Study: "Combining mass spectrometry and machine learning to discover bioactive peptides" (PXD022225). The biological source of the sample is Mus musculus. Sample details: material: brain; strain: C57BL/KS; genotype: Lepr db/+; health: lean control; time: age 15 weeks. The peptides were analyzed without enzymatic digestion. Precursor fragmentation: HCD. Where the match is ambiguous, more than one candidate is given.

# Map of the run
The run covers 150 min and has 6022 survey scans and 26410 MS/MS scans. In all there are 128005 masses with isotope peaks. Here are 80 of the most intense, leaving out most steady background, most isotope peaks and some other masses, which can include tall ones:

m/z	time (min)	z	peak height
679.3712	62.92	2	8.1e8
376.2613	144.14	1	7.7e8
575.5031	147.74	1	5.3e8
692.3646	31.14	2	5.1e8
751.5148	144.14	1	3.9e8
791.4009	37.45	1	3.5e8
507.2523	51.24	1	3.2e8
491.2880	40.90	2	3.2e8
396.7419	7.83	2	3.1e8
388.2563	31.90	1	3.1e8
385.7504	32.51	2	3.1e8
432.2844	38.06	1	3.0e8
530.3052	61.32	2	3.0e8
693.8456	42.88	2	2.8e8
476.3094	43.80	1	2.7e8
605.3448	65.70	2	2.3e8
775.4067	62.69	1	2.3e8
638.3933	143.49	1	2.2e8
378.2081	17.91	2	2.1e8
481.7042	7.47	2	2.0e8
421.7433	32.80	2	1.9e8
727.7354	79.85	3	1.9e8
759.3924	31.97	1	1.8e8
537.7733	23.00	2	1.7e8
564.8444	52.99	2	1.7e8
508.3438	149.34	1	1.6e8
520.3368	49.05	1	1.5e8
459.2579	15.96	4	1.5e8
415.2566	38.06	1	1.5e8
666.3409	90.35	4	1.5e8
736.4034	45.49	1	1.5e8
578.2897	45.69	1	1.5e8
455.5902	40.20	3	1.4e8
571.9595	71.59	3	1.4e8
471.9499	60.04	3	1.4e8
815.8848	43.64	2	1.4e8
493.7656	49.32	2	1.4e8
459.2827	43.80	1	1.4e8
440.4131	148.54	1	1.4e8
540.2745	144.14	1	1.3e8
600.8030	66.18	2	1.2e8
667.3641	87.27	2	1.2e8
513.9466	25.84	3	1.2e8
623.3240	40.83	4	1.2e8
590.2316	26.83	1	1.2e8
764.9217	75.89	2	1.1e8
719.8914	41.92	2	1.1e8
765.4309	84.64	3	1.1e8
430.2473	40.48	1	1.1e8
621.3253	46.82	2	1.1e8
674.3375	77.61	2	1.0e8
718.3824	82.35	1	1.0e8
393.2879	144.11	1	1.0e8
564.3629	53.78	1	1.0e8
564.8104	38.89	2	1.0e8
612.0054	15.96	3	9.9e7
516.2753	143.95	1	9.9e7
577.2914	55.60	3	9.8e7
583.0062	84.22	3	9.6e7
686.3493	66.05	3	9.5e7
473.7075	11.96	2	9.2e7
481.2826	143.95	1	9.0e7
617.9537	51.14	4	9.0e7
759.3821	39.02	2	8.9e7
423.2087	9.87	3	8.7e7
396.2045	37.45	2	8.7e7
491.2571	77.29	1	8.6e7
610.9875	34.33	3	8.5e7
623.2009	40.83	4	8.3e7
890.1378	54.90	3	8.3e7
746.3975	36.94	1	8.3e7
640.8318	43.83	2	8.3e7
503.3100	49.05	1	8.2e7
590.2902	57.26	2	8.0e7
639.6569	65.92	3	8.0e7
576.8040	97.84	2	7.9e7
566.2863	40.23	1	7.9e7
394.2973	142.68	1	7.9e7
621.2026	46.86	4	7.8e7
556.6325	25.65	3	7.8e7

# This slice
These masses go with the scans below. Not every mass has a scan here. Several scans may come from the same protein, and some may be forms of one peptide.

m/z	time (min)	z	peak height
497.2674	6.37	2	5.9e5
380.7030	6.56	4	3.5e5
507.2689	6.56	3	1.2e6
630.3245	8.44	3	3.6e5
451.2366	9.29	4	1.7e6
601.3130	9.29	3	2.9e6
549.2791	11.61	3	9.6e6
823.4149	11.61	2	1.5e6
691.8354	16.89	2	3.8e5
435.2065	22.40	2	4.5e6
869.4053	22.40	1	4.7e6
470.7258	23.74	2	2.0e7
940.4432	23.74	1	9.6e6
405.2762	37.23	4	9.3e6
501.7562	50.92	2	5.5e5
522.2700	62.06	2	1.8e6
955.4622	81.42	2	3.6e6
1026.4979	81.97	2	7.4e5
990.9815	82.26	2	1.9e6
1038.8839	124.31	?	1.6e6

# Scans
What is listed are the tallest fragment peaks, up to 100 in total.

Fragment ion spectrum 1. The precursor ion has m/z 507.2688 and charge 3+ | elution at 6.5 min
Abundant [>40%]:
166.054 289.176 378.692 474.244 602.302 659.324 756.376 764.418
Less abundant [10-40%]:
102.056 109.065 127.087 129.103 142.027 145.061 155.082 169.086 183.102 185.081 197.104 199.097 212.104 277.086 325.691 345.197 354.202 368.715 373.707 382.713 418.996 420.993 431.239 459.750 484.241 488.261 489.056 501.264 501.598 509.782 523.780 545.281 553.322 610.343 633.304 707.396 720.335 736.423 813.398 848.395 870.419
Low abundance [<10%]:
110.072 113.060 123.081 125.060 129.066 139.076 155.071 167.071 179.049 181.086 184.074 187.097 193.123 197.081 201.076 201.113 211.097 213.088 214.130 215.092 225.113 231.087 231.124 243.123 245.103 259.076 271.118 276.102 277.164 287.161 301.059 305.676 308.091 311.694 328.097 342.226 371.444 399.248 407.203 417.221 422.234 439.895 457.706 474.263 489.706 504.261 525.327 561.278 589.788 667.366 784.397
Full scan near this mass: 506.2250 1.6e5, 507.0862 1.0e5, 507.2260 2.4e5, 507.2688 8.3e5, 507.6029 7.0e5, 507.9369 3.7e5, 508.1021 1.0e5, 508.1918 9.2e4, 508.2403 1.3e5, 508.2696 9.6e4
Peptide: GRKGPGPGGPGGAGGARGG - confident, 99%
Protein: Neurogranin (Nrgn, P60761)
Peak identities: y5 (417.221), y6 (474.244), y7 (545.281), y8 (602.302), y9 (659.324), y10 (756.376), y10^2+ (378.692), y11 (813.398), y11^2+ (407.203), y12 (870.419), y13^2+ (484.241), y15^2+ (561.278), y16^2+ (589.788), b2 (214.130), b3 (342.226), b4 (399.248), b6 (553.322), b6^2+ (277.164), b7^2+ (325.691), b8 (707.396), b8^2+ (354.202), b9 (764.418), b9^2+ (382.713), b10^2+ (431.239), b11^2+ (459.750), b12^2+ (488.261), b13^2+ (523.780), b2-NH3 (197.104), b8-H2O^2+ (345.197), b9-H2O^2+ (373.707), b10-H2O^2+ (422.234), a6 (525.327), a9 (736.423), p-H2O^3+ (501.264), int. GP-CO (127.087), int. GA (129.066), int. GP (155.082), int. GPG (212.104), p-H2O^3+ iso1 (501.598)

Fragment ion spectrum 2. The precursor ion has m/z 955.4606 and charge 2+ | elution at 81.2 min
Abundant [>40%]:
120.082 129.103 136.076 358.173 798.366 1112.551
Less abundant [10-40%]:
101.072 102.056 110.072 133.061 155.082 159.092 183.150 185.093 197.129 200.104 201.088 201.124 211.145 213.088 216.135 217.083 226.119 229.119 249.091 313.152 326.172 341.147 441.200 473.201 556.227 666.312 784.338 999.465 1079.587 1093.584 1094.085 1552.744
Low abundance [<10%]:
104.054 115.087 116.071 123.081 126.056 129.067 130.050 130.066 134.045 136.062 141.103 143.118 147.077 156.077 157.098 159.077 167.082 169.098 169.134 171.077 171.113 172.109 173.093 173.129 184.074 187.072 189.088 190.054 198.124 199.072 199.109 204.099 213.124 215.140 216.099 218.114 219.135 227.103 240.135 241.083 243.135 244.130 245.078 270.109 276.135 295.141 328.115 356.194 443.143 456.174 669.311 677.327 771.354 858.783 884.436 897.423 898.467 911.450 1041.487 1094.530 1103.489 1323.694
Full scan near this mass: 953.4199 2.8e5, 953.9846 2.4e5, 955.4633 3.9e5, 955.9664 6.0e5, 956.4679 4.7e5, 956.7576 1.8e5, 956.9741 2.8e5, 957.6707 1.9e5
Peptide: SKPDDDILDIPLDDPGAN - confident, 99%
Protein: Neurogranin (Nrgn, P60761)
Peak identities: y1 (133.061), y2 (204.099), y4 (358.173), y5 (473.201), y8 (798.366), y9 (911.450), b2 (216.135), b7 (771.354), b8 (884.436), b9 (999.465), b10 (1112.551), b14 (1552.744), y2-NH3 (187.072), y4-NH3 (341.147), y5-NH3 (456.174), b2-H2O (198.124), b2-NH3 (199.109), int. PGA (226.119), int. DPG (270.109), int. DIP (326.172), int. PDD (328.115), int. PLDD (441.200), int. PDDD (443.143), int. PDDDI (556.227), int. PDDDIL (669.311)

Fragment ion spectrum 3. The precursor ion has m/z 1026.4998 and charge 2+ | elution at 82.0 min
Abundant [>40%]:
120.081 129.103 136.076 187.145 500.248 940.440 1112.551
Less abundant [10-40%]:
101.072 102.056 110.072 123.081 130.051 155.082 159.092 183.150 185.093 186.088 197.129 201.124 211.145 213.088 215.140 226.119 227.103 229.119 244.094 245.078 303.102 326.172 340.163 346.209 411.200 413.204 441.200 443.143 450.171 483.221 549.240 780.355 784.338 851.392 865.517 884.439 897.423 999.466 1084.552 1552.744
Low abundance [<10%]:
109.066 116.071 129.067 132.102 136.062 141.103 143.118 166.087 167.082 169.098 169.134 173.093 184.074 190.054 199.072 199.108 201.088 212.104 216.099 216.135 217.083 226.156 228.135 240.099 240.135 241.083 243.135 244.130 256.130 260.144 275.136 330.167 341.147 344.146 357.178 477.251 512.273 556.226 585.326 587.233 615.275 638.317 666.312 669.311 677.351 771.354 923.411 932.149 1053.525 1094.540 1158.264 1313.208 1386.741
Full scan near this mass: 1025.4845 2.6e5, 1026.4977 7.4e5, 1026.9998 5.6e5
Compared with scan 2, this peptide measures about 142.08 Da heavier. Recurring here: scan 2's b2, b7, b8, b9, b10 and b14. Shifted by that mass: that scan's y1 to 275.136 (y3 here), y4 to 500.248 (y6 here), y5 to 615.275 (y7 here), y8 to 940.440 (y10 here), y9 to 1053.525 (y11 here).
Peptide: SKPDDDILDIPLDDPGANAA - fairly confident, 90%
Protein: Neurogranin (Nrgn, P60761)
Peak identities: y3 (275.136), y6 (500.248), y7 (615.275), y10 (940.440), y11 (1053.525), b2 (216.135), b7 (771.354), b8 (884.439), b9 (999.466), b10 (1112.551), b14 (1552.744), y6-NH3 (483.221), y10-NH3 (923.411), b2-NH3 (199.108), b10-H2O (1094.540), a10 (1084.552), int. PGA (226.119), int. DIP (326.172), int. PGAN (340.163), int. DPGA (341.147), int. DDI (344.146), int. PGANA (411.200), int. PLDD (441.200), int. PDDD (443.143), int. PDDDI (556.226), int. PDDDIL (669.311)

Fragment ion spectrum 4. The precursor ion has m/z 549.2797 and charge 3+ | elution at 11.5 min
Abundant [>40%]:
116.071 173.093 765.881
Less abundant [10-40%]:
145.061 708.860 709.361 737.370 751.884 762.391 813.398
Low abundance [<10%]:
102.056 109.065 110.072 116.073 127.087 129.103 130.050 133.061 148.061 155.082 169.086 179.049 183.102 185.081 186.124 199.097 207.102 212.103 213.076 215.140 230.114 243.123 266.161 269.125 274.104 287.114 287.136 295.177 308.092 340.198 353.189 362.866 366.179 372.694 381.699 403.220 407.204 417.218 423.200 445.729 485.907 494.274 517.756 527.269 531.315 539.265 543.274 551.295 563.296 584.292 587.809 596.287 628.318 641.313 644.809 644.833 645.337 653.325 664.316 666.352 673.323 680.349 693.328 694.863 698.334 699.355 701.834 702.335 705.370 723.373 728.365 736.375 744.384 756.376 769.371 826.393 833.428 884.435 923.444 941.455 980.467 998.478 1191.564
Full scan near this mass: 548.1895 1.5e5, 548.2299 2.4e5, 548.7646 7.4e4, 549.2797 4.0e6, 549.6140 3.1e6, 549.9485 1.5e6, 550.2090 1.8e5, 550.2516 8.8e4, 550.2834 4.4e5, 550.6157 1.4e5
Peptide: KGPGPGGPGGAGGARGGAGGGP - confident, 99%
Protein: Neurogranin (Nrgn, P60761)
Peak identities: y1 (116.071), y2 (173.093), y3 (230.114), y4 (287.136), y8 (628.318), y9 (699.355), y10 (756.376), y11 (813.398), y11^2+ (407.204), y12 (884.435), y13 (941.455), y14 (998.478), b2 (186.124), b4 (340.198), b6 (494.274), b7 (551.295), b9 (705.370), b9^2+ (353.189), b10 (762.391), b10^2+ (381.699), b11 (833.428), b11^2+ (417.218), b12^2+ (445.729), b15^2+ (587.809), b17^2+ (644.833), b18^2+ (680.349), b19^2+ (708.860), b20^2+ (737.370), b21^2+ (765.881), y2-H2O (155.082), y3-H2O (212.103), y4-H2O (269.125), b10-H2O (744.384), b10-H2O^2+ (372.694), b20-H2O^2+ (728.365), p-H2O^3+ (543.274), int. PGPGG (366.179), int. PGGPGG (423.200), b17^2+ iso1 (645.337), b19^2+ iso1 (709.361)

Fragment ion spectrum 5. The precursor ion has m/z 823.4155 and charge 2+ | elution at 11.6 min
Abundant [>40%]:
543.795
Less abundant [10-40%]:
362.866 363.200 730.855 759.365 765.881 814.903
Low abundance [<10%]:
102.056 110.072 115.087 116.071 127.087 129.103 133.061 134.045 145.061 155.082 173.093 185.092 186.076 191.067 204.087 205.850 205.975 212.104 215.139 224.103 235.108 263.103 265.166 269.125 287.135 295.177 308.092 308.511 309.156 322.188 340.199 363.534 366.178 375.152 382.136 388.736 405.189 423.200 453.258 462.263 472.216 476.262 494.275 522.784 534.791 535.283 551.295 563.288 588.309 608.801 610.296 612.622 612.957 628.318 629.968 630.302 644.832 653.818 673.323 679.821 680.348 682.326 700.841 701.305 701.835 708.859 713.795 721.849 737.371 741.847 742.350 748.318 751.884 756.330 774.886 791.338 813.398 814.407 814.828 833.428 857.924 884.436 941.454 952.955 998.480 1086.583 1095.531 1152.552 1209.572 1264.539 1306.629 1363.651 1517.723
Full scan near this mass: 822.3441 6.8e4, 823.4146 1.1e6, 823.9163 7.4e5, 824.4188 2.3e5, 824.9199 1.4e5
Same neutral mass as scan 4, at another charge and at about the same time. The peaks in common include scan 4's y1, y2, y4, y8, y11, y12, y13 and y14.
Peptide: KGPGPGGPGGAGGARGGAGGGP - confident, 99%
Protein: Neurogranin (Nrgn, P60761)
Peak identities: y1 (116.071), y2 (173.093), y4 (287.135), y7 (472.216), y8 (628.318), y11 (813.398), y12 (884.436), y13 (941.454), y14 (998.480), y15 (1095.531), y16 (1152.552), y17 (1209.572), y18 (1306.629), y18^2+ (653.818), y19 (1363.651), y19^2+ (682.326), y20^2+ (730.855), y21 (1517.723), y21^2+ (759.365), b4 (340.199), b6 (494.275), b7 (551.295), b11 (833.428), b17^2+ (644.832), b18^2+ (680.348), b19^2+ (708.859), b20^2+ (737.371), b21^2+ (765.881), y2-H2O (155.082), y3-H2O (212.104), y4-H2O (269.125), b3-H2O (265.166), b4-H2O (322.188), b6-H2O (476.262), p-H2O^2+ (814.407), p-NH3^2+ (814.903), int. GPGP (309.156), int. PGPGG (366.178), int. PGGPGG (423.200)

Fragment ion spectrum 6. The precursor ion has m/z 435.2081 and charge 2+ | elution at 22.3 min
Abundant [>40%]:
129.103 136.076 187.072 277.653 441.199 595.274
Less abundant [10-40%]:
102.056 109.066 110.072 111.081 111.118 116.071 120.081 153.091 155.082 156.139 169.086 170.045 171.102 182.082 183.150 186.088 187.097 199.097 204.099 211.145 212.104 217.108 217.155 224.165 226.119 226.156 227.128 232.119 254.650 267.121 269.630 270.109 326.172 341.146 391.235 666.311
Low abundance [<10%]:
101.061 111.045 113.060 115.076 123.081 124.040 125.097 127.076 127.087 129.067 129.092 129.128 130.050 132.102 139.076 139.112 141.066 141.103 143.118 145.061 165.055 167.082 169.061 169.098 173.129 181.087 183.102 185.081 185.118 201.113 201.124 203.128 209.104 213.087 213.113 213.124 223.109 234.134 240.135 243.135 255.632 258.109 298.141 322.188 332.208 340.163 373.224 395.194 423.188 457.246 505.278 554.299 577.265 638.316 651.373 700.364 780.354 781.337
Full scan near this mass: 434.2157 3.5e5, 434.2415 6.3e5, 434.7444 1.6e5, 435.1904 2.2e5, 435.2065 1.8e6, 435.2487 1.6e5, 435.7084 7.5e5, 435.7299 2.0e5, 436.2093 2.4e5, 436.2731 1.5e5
Peptide: PLDDPGANA - confident, 99%
Protein: Neurogranin (Nrgn, P60761)
Peak identities: y2 (204.099), b2 (211.145), b3 (326.172), b4 (441.199), b6 (595.274), b7 (666.311), b8 (780.354), y2-H2O (186.088), y2-NH3 (187.072), y3-NH3 (258.109), b4-H2O (423.188), b6-H2O (577.265), a2 (183.150), a7 (638.316), int. PGA (226.119), int. DPG (270.109), int. PGAN (340.163), int. DPGA (341.146)

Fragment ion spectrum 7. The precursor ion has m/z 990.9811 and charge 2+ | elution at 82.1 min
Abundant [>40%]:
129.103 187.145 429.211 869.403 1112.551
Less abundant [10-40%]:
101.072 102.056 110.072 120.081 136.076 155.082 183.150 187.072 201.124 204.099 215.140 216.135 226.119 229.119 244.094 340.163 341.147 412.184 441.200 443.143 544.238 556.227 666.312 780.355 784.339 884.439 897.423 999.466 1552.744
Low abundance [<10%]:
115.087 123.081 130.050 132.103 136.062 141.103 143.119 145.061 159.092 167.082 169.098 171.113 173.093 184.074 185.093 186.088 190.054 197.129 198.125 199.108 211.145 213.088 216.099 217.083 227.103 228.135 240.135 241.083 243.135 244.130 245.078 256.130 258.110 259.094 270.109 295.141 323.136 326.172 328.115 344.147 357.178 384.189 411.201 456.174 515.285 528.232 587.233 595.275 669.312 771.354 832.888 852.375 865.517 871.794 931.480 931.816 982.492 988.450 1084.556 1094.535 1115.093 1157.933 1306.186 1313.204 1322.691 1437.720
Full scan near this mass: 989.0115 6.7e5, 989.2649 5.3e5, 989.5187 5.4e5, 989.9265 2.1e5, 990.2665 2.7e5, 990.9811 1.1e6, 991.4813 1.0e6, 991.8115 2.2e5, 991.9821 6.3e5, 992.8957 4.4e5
Compared with scan 3, this peptide measures about 71.04 Da lighter. Shared peaks include that scan's b2, b7, b8, b9, b10 and b14. Shifted by that mass: that scan's y3 to 204.099 (y2 here), y6 to 429.211 (y5 here), y7 to 544.238 (y6 here), y10 to 869.403 (y9 here), y11 to 982.492 (y10 here).
Peptide: SKPDDDILDIPLDDPGANA - confident, 99%
Protein: Neurogranin (Nrgn, P60761)
Peak identities: y2 (204.099), y5 (429.211), y6 (544.238), y9 (869.403), y10 (982.492), b2 (216.135), b7 (771.354), b8 (884.439), b9 (999.466), b10 (1112.551), b12 (1322.691), b13 (1437.720), b14 (1552.744), y2-H2O (186.088), y2-NH3 (187.072), y3-NH3 (258.110), y5-NH3 (412.184), y9-NH3 (852.375), b2-H2O (198.125), b2-NH3 (199.108), b10-H2O (1094.535), a10 (1084.556), int. PGA (226.119), int. DPG (270.109), int. DIP (326.172), int. PDD (328.115), int. PGAN (340.163), int. DPGA (341.147), int. DDI (344.147), int. PLDD (441.200), int. PDDD (443.143), int. PDDDI (556.227), int. PLDDPG (595.275), int. PDDDIL (669.312)

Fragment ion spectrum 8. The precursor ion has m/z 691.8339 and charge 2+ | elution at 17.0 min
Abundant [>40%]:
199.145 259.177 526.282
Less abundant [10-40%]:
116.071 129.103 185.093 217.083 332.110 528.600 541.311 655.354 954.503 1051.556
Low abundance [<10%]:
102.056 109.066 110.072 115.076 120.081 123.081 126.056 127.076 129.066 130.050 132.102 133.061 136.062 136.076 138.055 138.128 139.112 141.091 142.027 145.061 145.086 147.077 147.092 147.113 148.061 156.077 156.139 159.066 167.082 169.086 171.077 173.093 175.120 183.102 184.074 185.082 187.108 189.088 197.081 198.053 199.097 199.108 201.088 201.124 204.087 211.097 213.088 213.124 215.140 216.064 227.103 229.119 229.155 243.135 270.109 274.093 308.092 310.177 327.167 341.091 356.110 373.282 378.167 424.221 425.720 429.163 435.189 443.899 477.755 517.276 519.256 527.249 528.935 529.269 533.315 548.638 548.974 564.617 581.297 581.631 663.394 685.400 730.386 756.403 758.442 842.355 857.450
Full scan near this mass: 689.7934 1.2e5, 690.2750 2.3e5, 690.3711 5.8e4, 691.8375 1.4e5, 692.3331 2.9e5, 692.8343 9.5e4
Peptide: TDDPPTTNPPTAR - confident, 99%
Protein: NADH dehydrogenase [ubiquinone] 1 alpha subcomplex subunit 12 (Ndufa12, Q7TMF3)
Peak identities: y1 (175.120), y5 (541.311), y6 (655.354), y7 (756.403), y8 (857.450), y9 (954.503), y9^2+ (477.755), y10 (1051.556), y10^2+ (526.282), b2 (217.083), b3 (332.110), b4 (429.163), b8 (842.355), y10-H2O^2+ (517.276), a2 (189.088)

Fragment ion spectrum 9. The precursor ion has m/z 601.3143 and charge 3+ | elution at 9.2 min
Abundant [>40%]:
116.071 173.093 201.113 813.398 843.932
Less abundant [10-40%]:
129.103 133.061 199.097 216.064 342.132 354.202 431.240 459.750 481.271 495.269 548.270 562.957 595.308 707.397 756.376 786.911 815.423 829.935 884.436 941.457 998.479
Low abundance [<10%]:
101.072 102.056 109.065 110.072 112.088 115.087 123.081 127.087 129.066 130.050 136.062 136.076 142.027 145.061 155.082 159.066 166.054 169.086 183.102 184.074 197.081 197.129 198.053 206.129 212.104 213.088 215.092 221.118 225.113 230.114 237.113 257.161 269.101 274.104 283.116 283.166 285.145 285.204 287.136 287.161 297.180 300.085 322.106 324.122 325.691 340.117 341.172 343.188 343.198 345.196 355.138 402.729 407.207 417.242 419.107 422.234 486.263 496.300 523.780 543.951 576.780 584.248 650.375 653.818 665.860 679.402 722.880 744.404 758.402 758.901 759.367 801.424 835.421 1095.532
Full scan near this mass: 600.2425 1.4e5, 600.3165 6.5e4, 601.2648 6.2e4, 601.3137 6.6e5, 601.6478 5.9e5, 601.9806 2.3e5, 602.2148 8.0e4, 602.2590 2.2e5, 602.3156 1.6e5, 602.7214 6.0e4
Relative to scan 4, the neutral mass is about 156.10 Da heavier. The peaks in common include scan 4's y3, y4, y10, y11, y11^2+, y12, y13 and y14. Moved by the same mass, divided by the ion's charge: scan 4's b4 to 496.300 (b5 here), b6 to 650.375 (b7 here), b7 to 707.397 (b8 here), b9^2+ to 431.240 (b10^2+ here), b10^2+ to 459.750 (b11^2+ here).
Peptide: RKGPGPGGPGGAGGARGGAGGGP - confident, 99%
Protein: Neurogranin (Nrgn, P60761)
Peak identities: y1 (116.071), y2 (173.093), y3 (230.114), y4 (287.136), y10 (756.376), y11 (813.398), y11^2+ (407.207), y12 (884.436), y13 (941.457), y14 (998.479), y15 (1095.532), y15^2+ (548.270), y16^2+ (576.780), y18^2+ (653.818), y21^2+ (759.367), b2 (285.204), b5 (496.300), b6^2+ (297.180), b7 (650.375), b7^2+ (325.691), b8 (707.397), b8^2+ (354.202), b9^2+ (402.729), b10^2+ (431.240), b11^2+ (459.750), b12^2+ (495.269), b13^2+ (523.780), b16^2+ (665.860), b18^2+ (722.880), b19^2+ (758.402), b20^2+ (786.911), b21^2+ (815.423), b22^2+ (843.932), y2-H2O (155.082), y3-H2O (212.104), b8-H2O^2+ (345.196), b10-H2O^2+ (422.234), b12-H2O^2+ (486.263), b22-NH3^2+ (835.421), a8 (679.402), p-H2O^3+ (595.308), int. GA-CO (101.072), int. GA (129.066), Imm-R-NH3 (112.088)

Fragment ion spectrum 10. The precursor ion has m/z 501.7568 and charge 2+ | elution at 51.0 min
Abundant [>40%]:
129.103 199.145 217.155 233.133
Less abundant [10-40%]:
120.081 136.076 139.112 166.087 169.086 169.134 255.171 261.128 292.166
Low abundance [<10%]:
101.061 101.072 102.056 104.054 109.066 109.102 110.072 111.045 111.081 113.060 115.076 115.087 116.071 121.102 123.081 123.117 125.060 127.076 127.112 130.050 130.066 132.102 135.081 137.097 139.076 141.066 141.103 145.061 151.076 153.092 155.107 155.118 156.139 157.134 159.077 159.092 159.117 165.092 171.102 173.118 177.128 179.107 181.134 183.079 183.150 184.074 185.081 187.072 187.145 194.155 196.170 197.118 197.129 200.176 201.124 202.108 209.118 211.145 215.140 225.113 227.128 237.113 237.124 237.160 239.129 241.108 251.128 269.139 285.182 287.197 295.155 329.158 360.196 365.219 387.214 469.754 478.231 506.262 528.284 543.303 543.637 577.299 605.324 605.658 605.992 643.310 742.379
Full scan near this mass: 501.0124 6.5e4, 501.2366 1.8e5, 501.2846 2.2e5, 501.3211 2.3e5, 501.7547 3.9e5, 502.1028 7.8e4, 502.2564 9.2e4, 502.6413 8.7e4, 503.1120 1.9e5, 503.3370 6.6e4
Peptide: M[Oxidation]IVDYKAF - confident, 99%
Protein: Putative phospholipase B-like 2 (Plbd2, Q3TCN2)
Peak identities: y1 (166.087), y2 (237.124), y3 (365.219), y4 (528.284), y5 (643.310), y6 (742.379), b2 (261.128), b3 (360.196), b2-CH4SO (197.129), a2 (233.133), p-CH4SO^2+ (469.754), Imm-M (104.054), Imm-F (120.081), Imm-Y (136.076)

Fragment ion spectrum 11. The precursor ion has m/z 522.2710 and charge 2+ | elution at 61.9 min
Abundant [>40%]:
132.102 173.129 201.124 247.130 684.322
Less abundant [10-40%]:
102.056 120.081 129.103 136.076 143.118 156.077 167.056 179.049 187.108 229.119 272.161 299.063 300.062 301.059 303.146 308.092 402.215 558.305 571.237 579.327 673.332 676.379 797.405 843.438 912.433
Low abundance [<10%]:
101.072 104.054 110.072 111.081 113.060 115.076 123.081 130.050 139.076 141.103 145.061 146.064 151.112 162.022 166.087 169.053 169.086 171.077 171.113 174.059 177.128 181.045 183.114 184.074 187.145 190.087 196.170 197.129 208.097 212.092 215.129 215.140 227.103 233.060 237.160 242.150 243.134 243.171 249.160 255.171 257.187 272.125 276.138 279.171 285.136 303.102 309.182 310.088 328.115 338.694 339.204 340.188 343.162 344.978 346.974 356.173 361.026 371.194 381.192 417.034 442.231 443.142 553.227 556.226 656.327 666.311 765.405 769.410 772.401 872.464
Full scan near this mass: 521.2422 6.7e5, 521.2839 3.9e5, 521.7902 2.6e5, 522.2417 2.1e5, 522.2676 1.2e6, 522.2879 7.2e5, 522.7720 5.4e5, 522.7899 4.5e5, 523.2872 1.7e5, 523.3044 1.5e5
Peptide: KPDDDILDI - confident, 99%
Protein: Neurogranin (Nrgn, P60761)
Peak identities: y1 (132.102), y2 (247.130), b5 (571.237), b6 (684.322), b7 (797.405), b8 (912.433), y2-H2O (229.119), b5-H2O (553.227), b6-H2O (666.311), a6 (656.327), a7 (769.410), int. PDD (328.115), int. PDDD (443.142), int. PDDDI (556.226)

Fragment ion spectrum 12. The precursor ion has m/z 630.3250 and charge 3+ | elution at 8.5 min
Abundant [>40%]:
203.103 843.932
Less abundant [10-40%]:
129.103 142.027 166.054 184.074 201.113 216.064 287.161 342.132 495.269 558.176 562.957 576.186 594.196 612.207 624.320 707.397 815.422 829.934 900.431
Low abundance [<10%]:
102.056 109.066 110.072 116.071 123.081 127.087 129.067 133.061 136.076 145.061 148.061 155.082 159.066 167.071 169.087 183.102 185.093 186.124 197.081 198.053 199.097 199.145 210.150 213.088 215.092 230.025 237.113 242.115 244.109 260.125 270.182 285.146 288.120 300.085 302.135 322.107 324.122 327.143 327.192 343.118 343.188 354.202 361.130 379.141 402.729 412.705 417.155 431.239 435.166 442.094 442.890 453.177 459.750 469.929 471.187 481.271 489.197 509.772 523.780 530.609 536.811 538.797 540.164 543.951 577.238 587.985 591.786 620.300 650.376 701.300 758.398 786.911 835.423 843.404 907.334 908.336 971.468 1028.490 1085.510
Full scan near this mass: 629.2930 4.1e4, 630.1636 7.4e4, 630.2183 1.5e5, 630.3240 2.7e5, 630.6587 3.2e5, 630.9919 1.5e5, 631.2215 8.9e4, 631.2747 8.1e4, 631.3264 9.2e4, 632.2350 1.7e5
Relative to scan 9, the neutral mass is about 87.03 Da heavier. Shared peaks include that scan's b10^2+, b11^2+, b12^2+, b13^2+, b19^2+, b20^2+, b21^2+ and b22^2+. Moved by the same mass: that scan's y1 to 203.103 (y2 here), y2 to 260.125 (y3 here), y10 to 843.404 (y11 here), y11 to 900.431 (y12 here), y12 to 971.468 (y13 here).
Peptide: RKGPGPGGPGGAGGARGGAGGGPS - fairly confident, 90%
Protein: Neurogranin (Nrgn, P60761)
Peak identities: y2 (203.103), y3 (260.125), y11 (843.404), y12 (900.431), y13 (971.468), y14 (1028.490), y15 (1085.510), y16^2+ (591.786), y17^2+ (620.300), b7 (650.376), b8 (707.397), b8^2+ (354.202), b9^2+ (402.729), b10^2+ (431.239), b11^2+ (459.750), b12^2+ (495.269), b13^2+ (523.780), b19^2+ (758.398), b20^2+ (786.911), b21^2+ (815.422), b22^2+ (843.932), y2-H2O (185.093), y3-H2O (242.115), b22-NH3^2+ (835.423), p-H2O^3+ (624.320)

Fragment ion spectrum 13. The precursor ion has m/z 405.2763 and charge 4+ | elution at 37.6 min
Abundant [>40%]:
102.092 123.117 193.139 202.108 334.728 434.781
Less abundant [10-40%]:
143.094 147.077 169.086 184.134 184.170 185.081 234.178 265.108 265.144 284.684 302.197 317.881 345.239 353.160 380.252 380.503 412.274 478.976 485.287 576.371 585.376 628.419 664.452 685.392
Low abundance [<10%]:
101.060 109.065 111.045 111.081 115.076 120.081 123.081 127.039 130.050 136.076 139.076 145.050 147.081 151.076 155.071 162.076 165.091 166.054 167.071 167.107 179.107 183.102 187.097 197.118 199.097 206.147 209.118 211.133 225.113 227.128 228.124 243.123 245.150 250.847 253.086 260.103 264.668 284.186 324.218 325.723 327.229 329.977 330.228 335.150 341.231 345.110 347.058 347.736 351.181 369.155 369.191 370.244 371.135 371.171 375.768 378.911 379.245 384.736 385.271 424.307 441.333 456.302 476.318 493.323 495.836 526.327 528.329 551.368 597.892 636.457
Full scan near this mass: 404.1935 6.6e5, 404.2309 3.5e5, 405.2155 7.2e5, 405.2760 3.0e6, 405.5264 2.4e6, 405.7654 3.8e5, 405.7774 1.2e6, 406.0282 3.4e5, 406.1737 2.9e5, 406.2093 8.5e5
Peptide: none found

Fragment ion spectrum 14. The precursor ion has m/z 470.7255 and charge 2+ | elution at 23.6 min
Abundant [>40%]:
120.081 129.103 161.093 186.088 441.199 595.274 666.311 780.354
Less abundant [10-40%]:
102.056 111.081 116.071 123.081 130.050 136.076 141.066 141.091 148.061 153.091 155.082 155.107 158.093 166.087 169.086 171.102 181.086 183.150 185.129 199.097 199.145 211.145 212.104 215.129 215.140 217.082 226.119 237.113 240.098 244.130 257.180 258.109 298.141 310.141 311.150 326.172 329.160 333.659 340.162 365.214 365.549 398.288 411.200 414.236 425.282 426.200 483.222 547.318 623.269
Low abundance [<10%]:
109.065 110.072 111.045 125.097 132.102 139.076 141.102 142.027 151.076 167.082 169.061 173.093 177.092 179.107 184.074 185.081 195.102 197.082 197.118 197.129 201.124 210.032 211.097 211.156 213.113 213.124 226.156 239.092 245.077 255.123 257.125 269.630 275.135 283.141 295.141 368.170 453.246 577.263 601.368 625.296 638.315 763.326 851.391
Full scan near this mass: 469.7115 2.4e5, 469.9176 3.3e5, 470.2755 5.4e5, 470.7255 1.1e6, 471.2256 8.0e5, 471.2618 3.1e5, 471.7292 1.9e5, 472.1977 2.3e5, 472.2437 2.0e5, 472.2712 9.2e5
Compared with scan 6, the neutral mass is about 71.03 Da heavier. Shared peaks include that scan's b2, b3, b4, b6, b7 and b8. Shifted by that mass: scan 6's y2 to 275.135 (y3 here).
Peptide: PLDDPGANAA - confident, 99%
Protein: Neurogranin (Nrgn, P60761)
Peak identities: y2 (161.093), y3 (275.135), b2 (211.145), b3 (326.172), b4 (441.199), b6 (595.274), b7 (666.311), b8 (780.354), b9 (851.391), y3-H2O (257.125), y3-NH3 (258.109), y6-NH3 (483.222), b6-H2O (577.263), b8-NH3 (763.326), a2 (183.150), a7 (638.315), int. PGA (226.119), int. PGAN (340.162), int. PGANA (411.200)

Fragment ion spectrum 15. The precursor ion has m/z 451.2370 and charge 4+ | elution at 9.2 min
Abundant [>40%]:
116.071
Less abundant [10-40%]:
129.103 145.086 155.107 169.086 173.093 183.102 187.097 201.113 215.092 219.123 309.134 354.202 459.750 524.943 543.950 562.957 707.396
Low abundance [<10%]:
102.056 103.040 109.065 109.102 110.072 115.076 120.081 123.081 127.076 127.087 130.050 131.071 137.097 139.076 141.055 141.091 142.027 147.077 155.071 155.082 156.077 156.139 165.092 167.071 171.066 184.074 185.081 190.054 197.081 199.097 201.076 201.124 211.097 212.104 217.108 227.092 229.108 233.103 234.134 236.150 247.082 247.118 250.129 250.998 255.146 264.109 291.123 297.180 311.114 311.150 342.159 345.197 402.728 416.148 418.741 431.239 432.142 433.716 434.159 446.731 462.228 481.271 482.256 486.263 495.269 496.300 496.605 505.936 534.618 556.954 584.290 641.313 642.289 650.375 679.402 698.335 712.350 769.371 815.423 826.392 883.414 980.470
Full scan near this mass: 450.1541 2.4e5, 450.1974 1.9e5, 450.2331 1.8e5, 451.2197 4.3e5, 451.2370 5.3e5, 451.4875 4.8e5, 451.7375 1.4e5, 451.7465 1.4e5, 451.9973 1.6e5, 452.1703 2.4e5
The same neutral mass as scan 9, in a different charge state and at about the same time. Recurring here: that scan's b8^2+, b9^2+, b10^2+, b11^2+, b12^2+, b21^2+, y1 and y2.
Peptide: RKGPGPGGPGGAGGARGGAGGGP - confident, 99%
Protein: Neurogranin (Nrgn, P60761)
Peak identities: y1 (116.071), y2 (173.093), b5 (496.300), b6^2+ (297.180), b7 (650.375), b8 (707.396), b8^2+ (354.202), b9^2+ (402.728), b10^2+ (431.239), b11^2+ (459.750), b12^2+ (495.269), b18^3+ (482.256), b19^3+ (505.936), b20^3+ (524.943), b21^2+ (815.423), b21^3+ (543.950), b22^3+ (562.957), y2-H2O (155.082), y3-H2O (212.104), b8-H2O^2+ (345.197), b12-H2O^2+ (486.263), a8 (679.402), p-H2O^4+ (446.731)

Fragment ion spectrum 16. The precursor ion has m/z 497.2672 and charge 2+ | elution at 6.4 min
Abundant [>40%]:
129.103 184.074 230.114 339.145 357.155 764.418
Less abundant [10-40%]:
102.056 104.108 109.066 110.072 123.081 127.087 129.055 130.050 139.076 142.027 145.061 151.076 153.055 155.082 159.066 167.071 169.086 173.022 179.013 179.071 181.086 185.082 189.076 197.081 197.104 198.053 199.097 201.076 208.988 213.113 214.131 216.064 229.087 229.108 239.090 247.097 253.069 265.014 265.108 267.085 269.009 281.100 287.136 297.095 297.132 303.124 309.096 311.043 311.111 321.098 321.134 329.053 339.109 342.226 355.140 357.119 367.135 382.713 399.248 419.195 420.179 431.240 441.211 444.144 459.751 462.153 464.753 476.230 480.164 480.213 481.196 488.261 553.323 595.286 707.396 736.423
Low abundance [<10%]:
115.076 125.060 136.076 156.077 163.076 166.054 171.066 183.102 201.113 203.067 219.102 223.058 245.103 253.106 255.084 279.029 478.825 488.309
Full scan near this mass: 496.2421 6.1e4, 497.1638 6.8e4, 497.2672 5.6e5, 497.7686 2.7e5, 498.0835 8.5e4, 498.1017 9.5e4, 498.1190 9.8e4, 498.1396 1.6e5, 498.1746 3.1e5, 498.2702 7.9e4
Compared with scan 1, this peptide measures about 526.26 Da lighter. Shared peaks include that scan's b3, b4, b6, b8, b9, b9^2+, b10^2+ and b11^2+. Moved by the same mass: that scan's y10 to 230.114 (y3 here), y11 to 287.136 (y4 here).
Peptide: GRKGPGPGGPGG - confident, 99%
Protein: Neurogranin (Nrgn, P60761)
Peak identities: y3 (230.114), y4 (287.136), y6 (441.211), y8 (595.286), b2 (214.131), b3 (342.226), b4 (399.248), b6 (553.323), b8 (707.396), b9 (764.418), b9^2+ (382.713), b10^2+ (431.240), b11^2+ (459.751), b2-NH3 (197.104), a9 (736.423), p-H2O^2+ (488.261)

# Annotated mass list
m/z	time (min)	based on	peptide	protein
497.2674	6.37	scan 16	GRKGPGPGGPGG	Nrgn
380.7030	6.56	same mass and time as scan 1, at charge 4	GRKGPGPGGPGGAGGARGG	Nrgn
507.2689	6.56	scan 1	GRKGPGPGGPGGAGGARGG	Nrgn
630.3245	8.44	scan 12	RKGPGPGGPGGAGGARGGAGGGPS	Nrgn
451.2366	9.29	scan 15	RKGPGPGGPGGAGGARGGAGGGP	Nrgn
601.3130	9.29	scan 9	RKGPGPGGPGGAGGARGGAGGGP	Nrgn
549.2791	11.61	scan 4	KGPGPGGPGGAGGARGGAGGGP	Nrgn
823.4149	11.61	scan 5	KGPGPGGPGGAGGARGGAGGGP	Nrgn
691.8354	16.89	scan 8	TDDPPTTNPPTAR	Ndufa12
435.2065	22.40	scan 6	PLDDPGANA	Nrgn
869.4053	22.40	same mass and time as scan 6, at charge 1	PLDDPGANA	Nrgn
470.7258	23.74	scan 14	PLDDPGANAA	Nrgn
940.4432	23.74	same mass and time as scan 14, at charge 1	PLDDPGANAA	Nrgn
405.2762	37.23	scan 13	no label	-
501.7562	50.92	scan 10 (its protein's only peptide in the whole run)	M[Oxidation]IVDYKAF	Plbd2 (rests on one peptide)
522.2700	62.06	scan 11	KPDDDILDI	Nrgn
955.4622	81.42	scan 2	SKPDDDILDIPLDDPGAN	Nrgn
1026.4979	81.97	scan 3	SKPDDDILDIPLDDPGANAA	Nrgn
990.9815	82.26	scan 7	SKPDDDILDIPLDDPGANA	Nrgn
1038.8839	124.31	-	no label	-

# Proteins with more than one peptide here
- Scans 1, 2, 3, 4, 5, 6, 7, 9, 11, 12, 14, 15 and 16: 11 peptides of Neurogranin (Nrgn, P60761). These scans cover residues 10-29 and 52-76 of its 78 residues.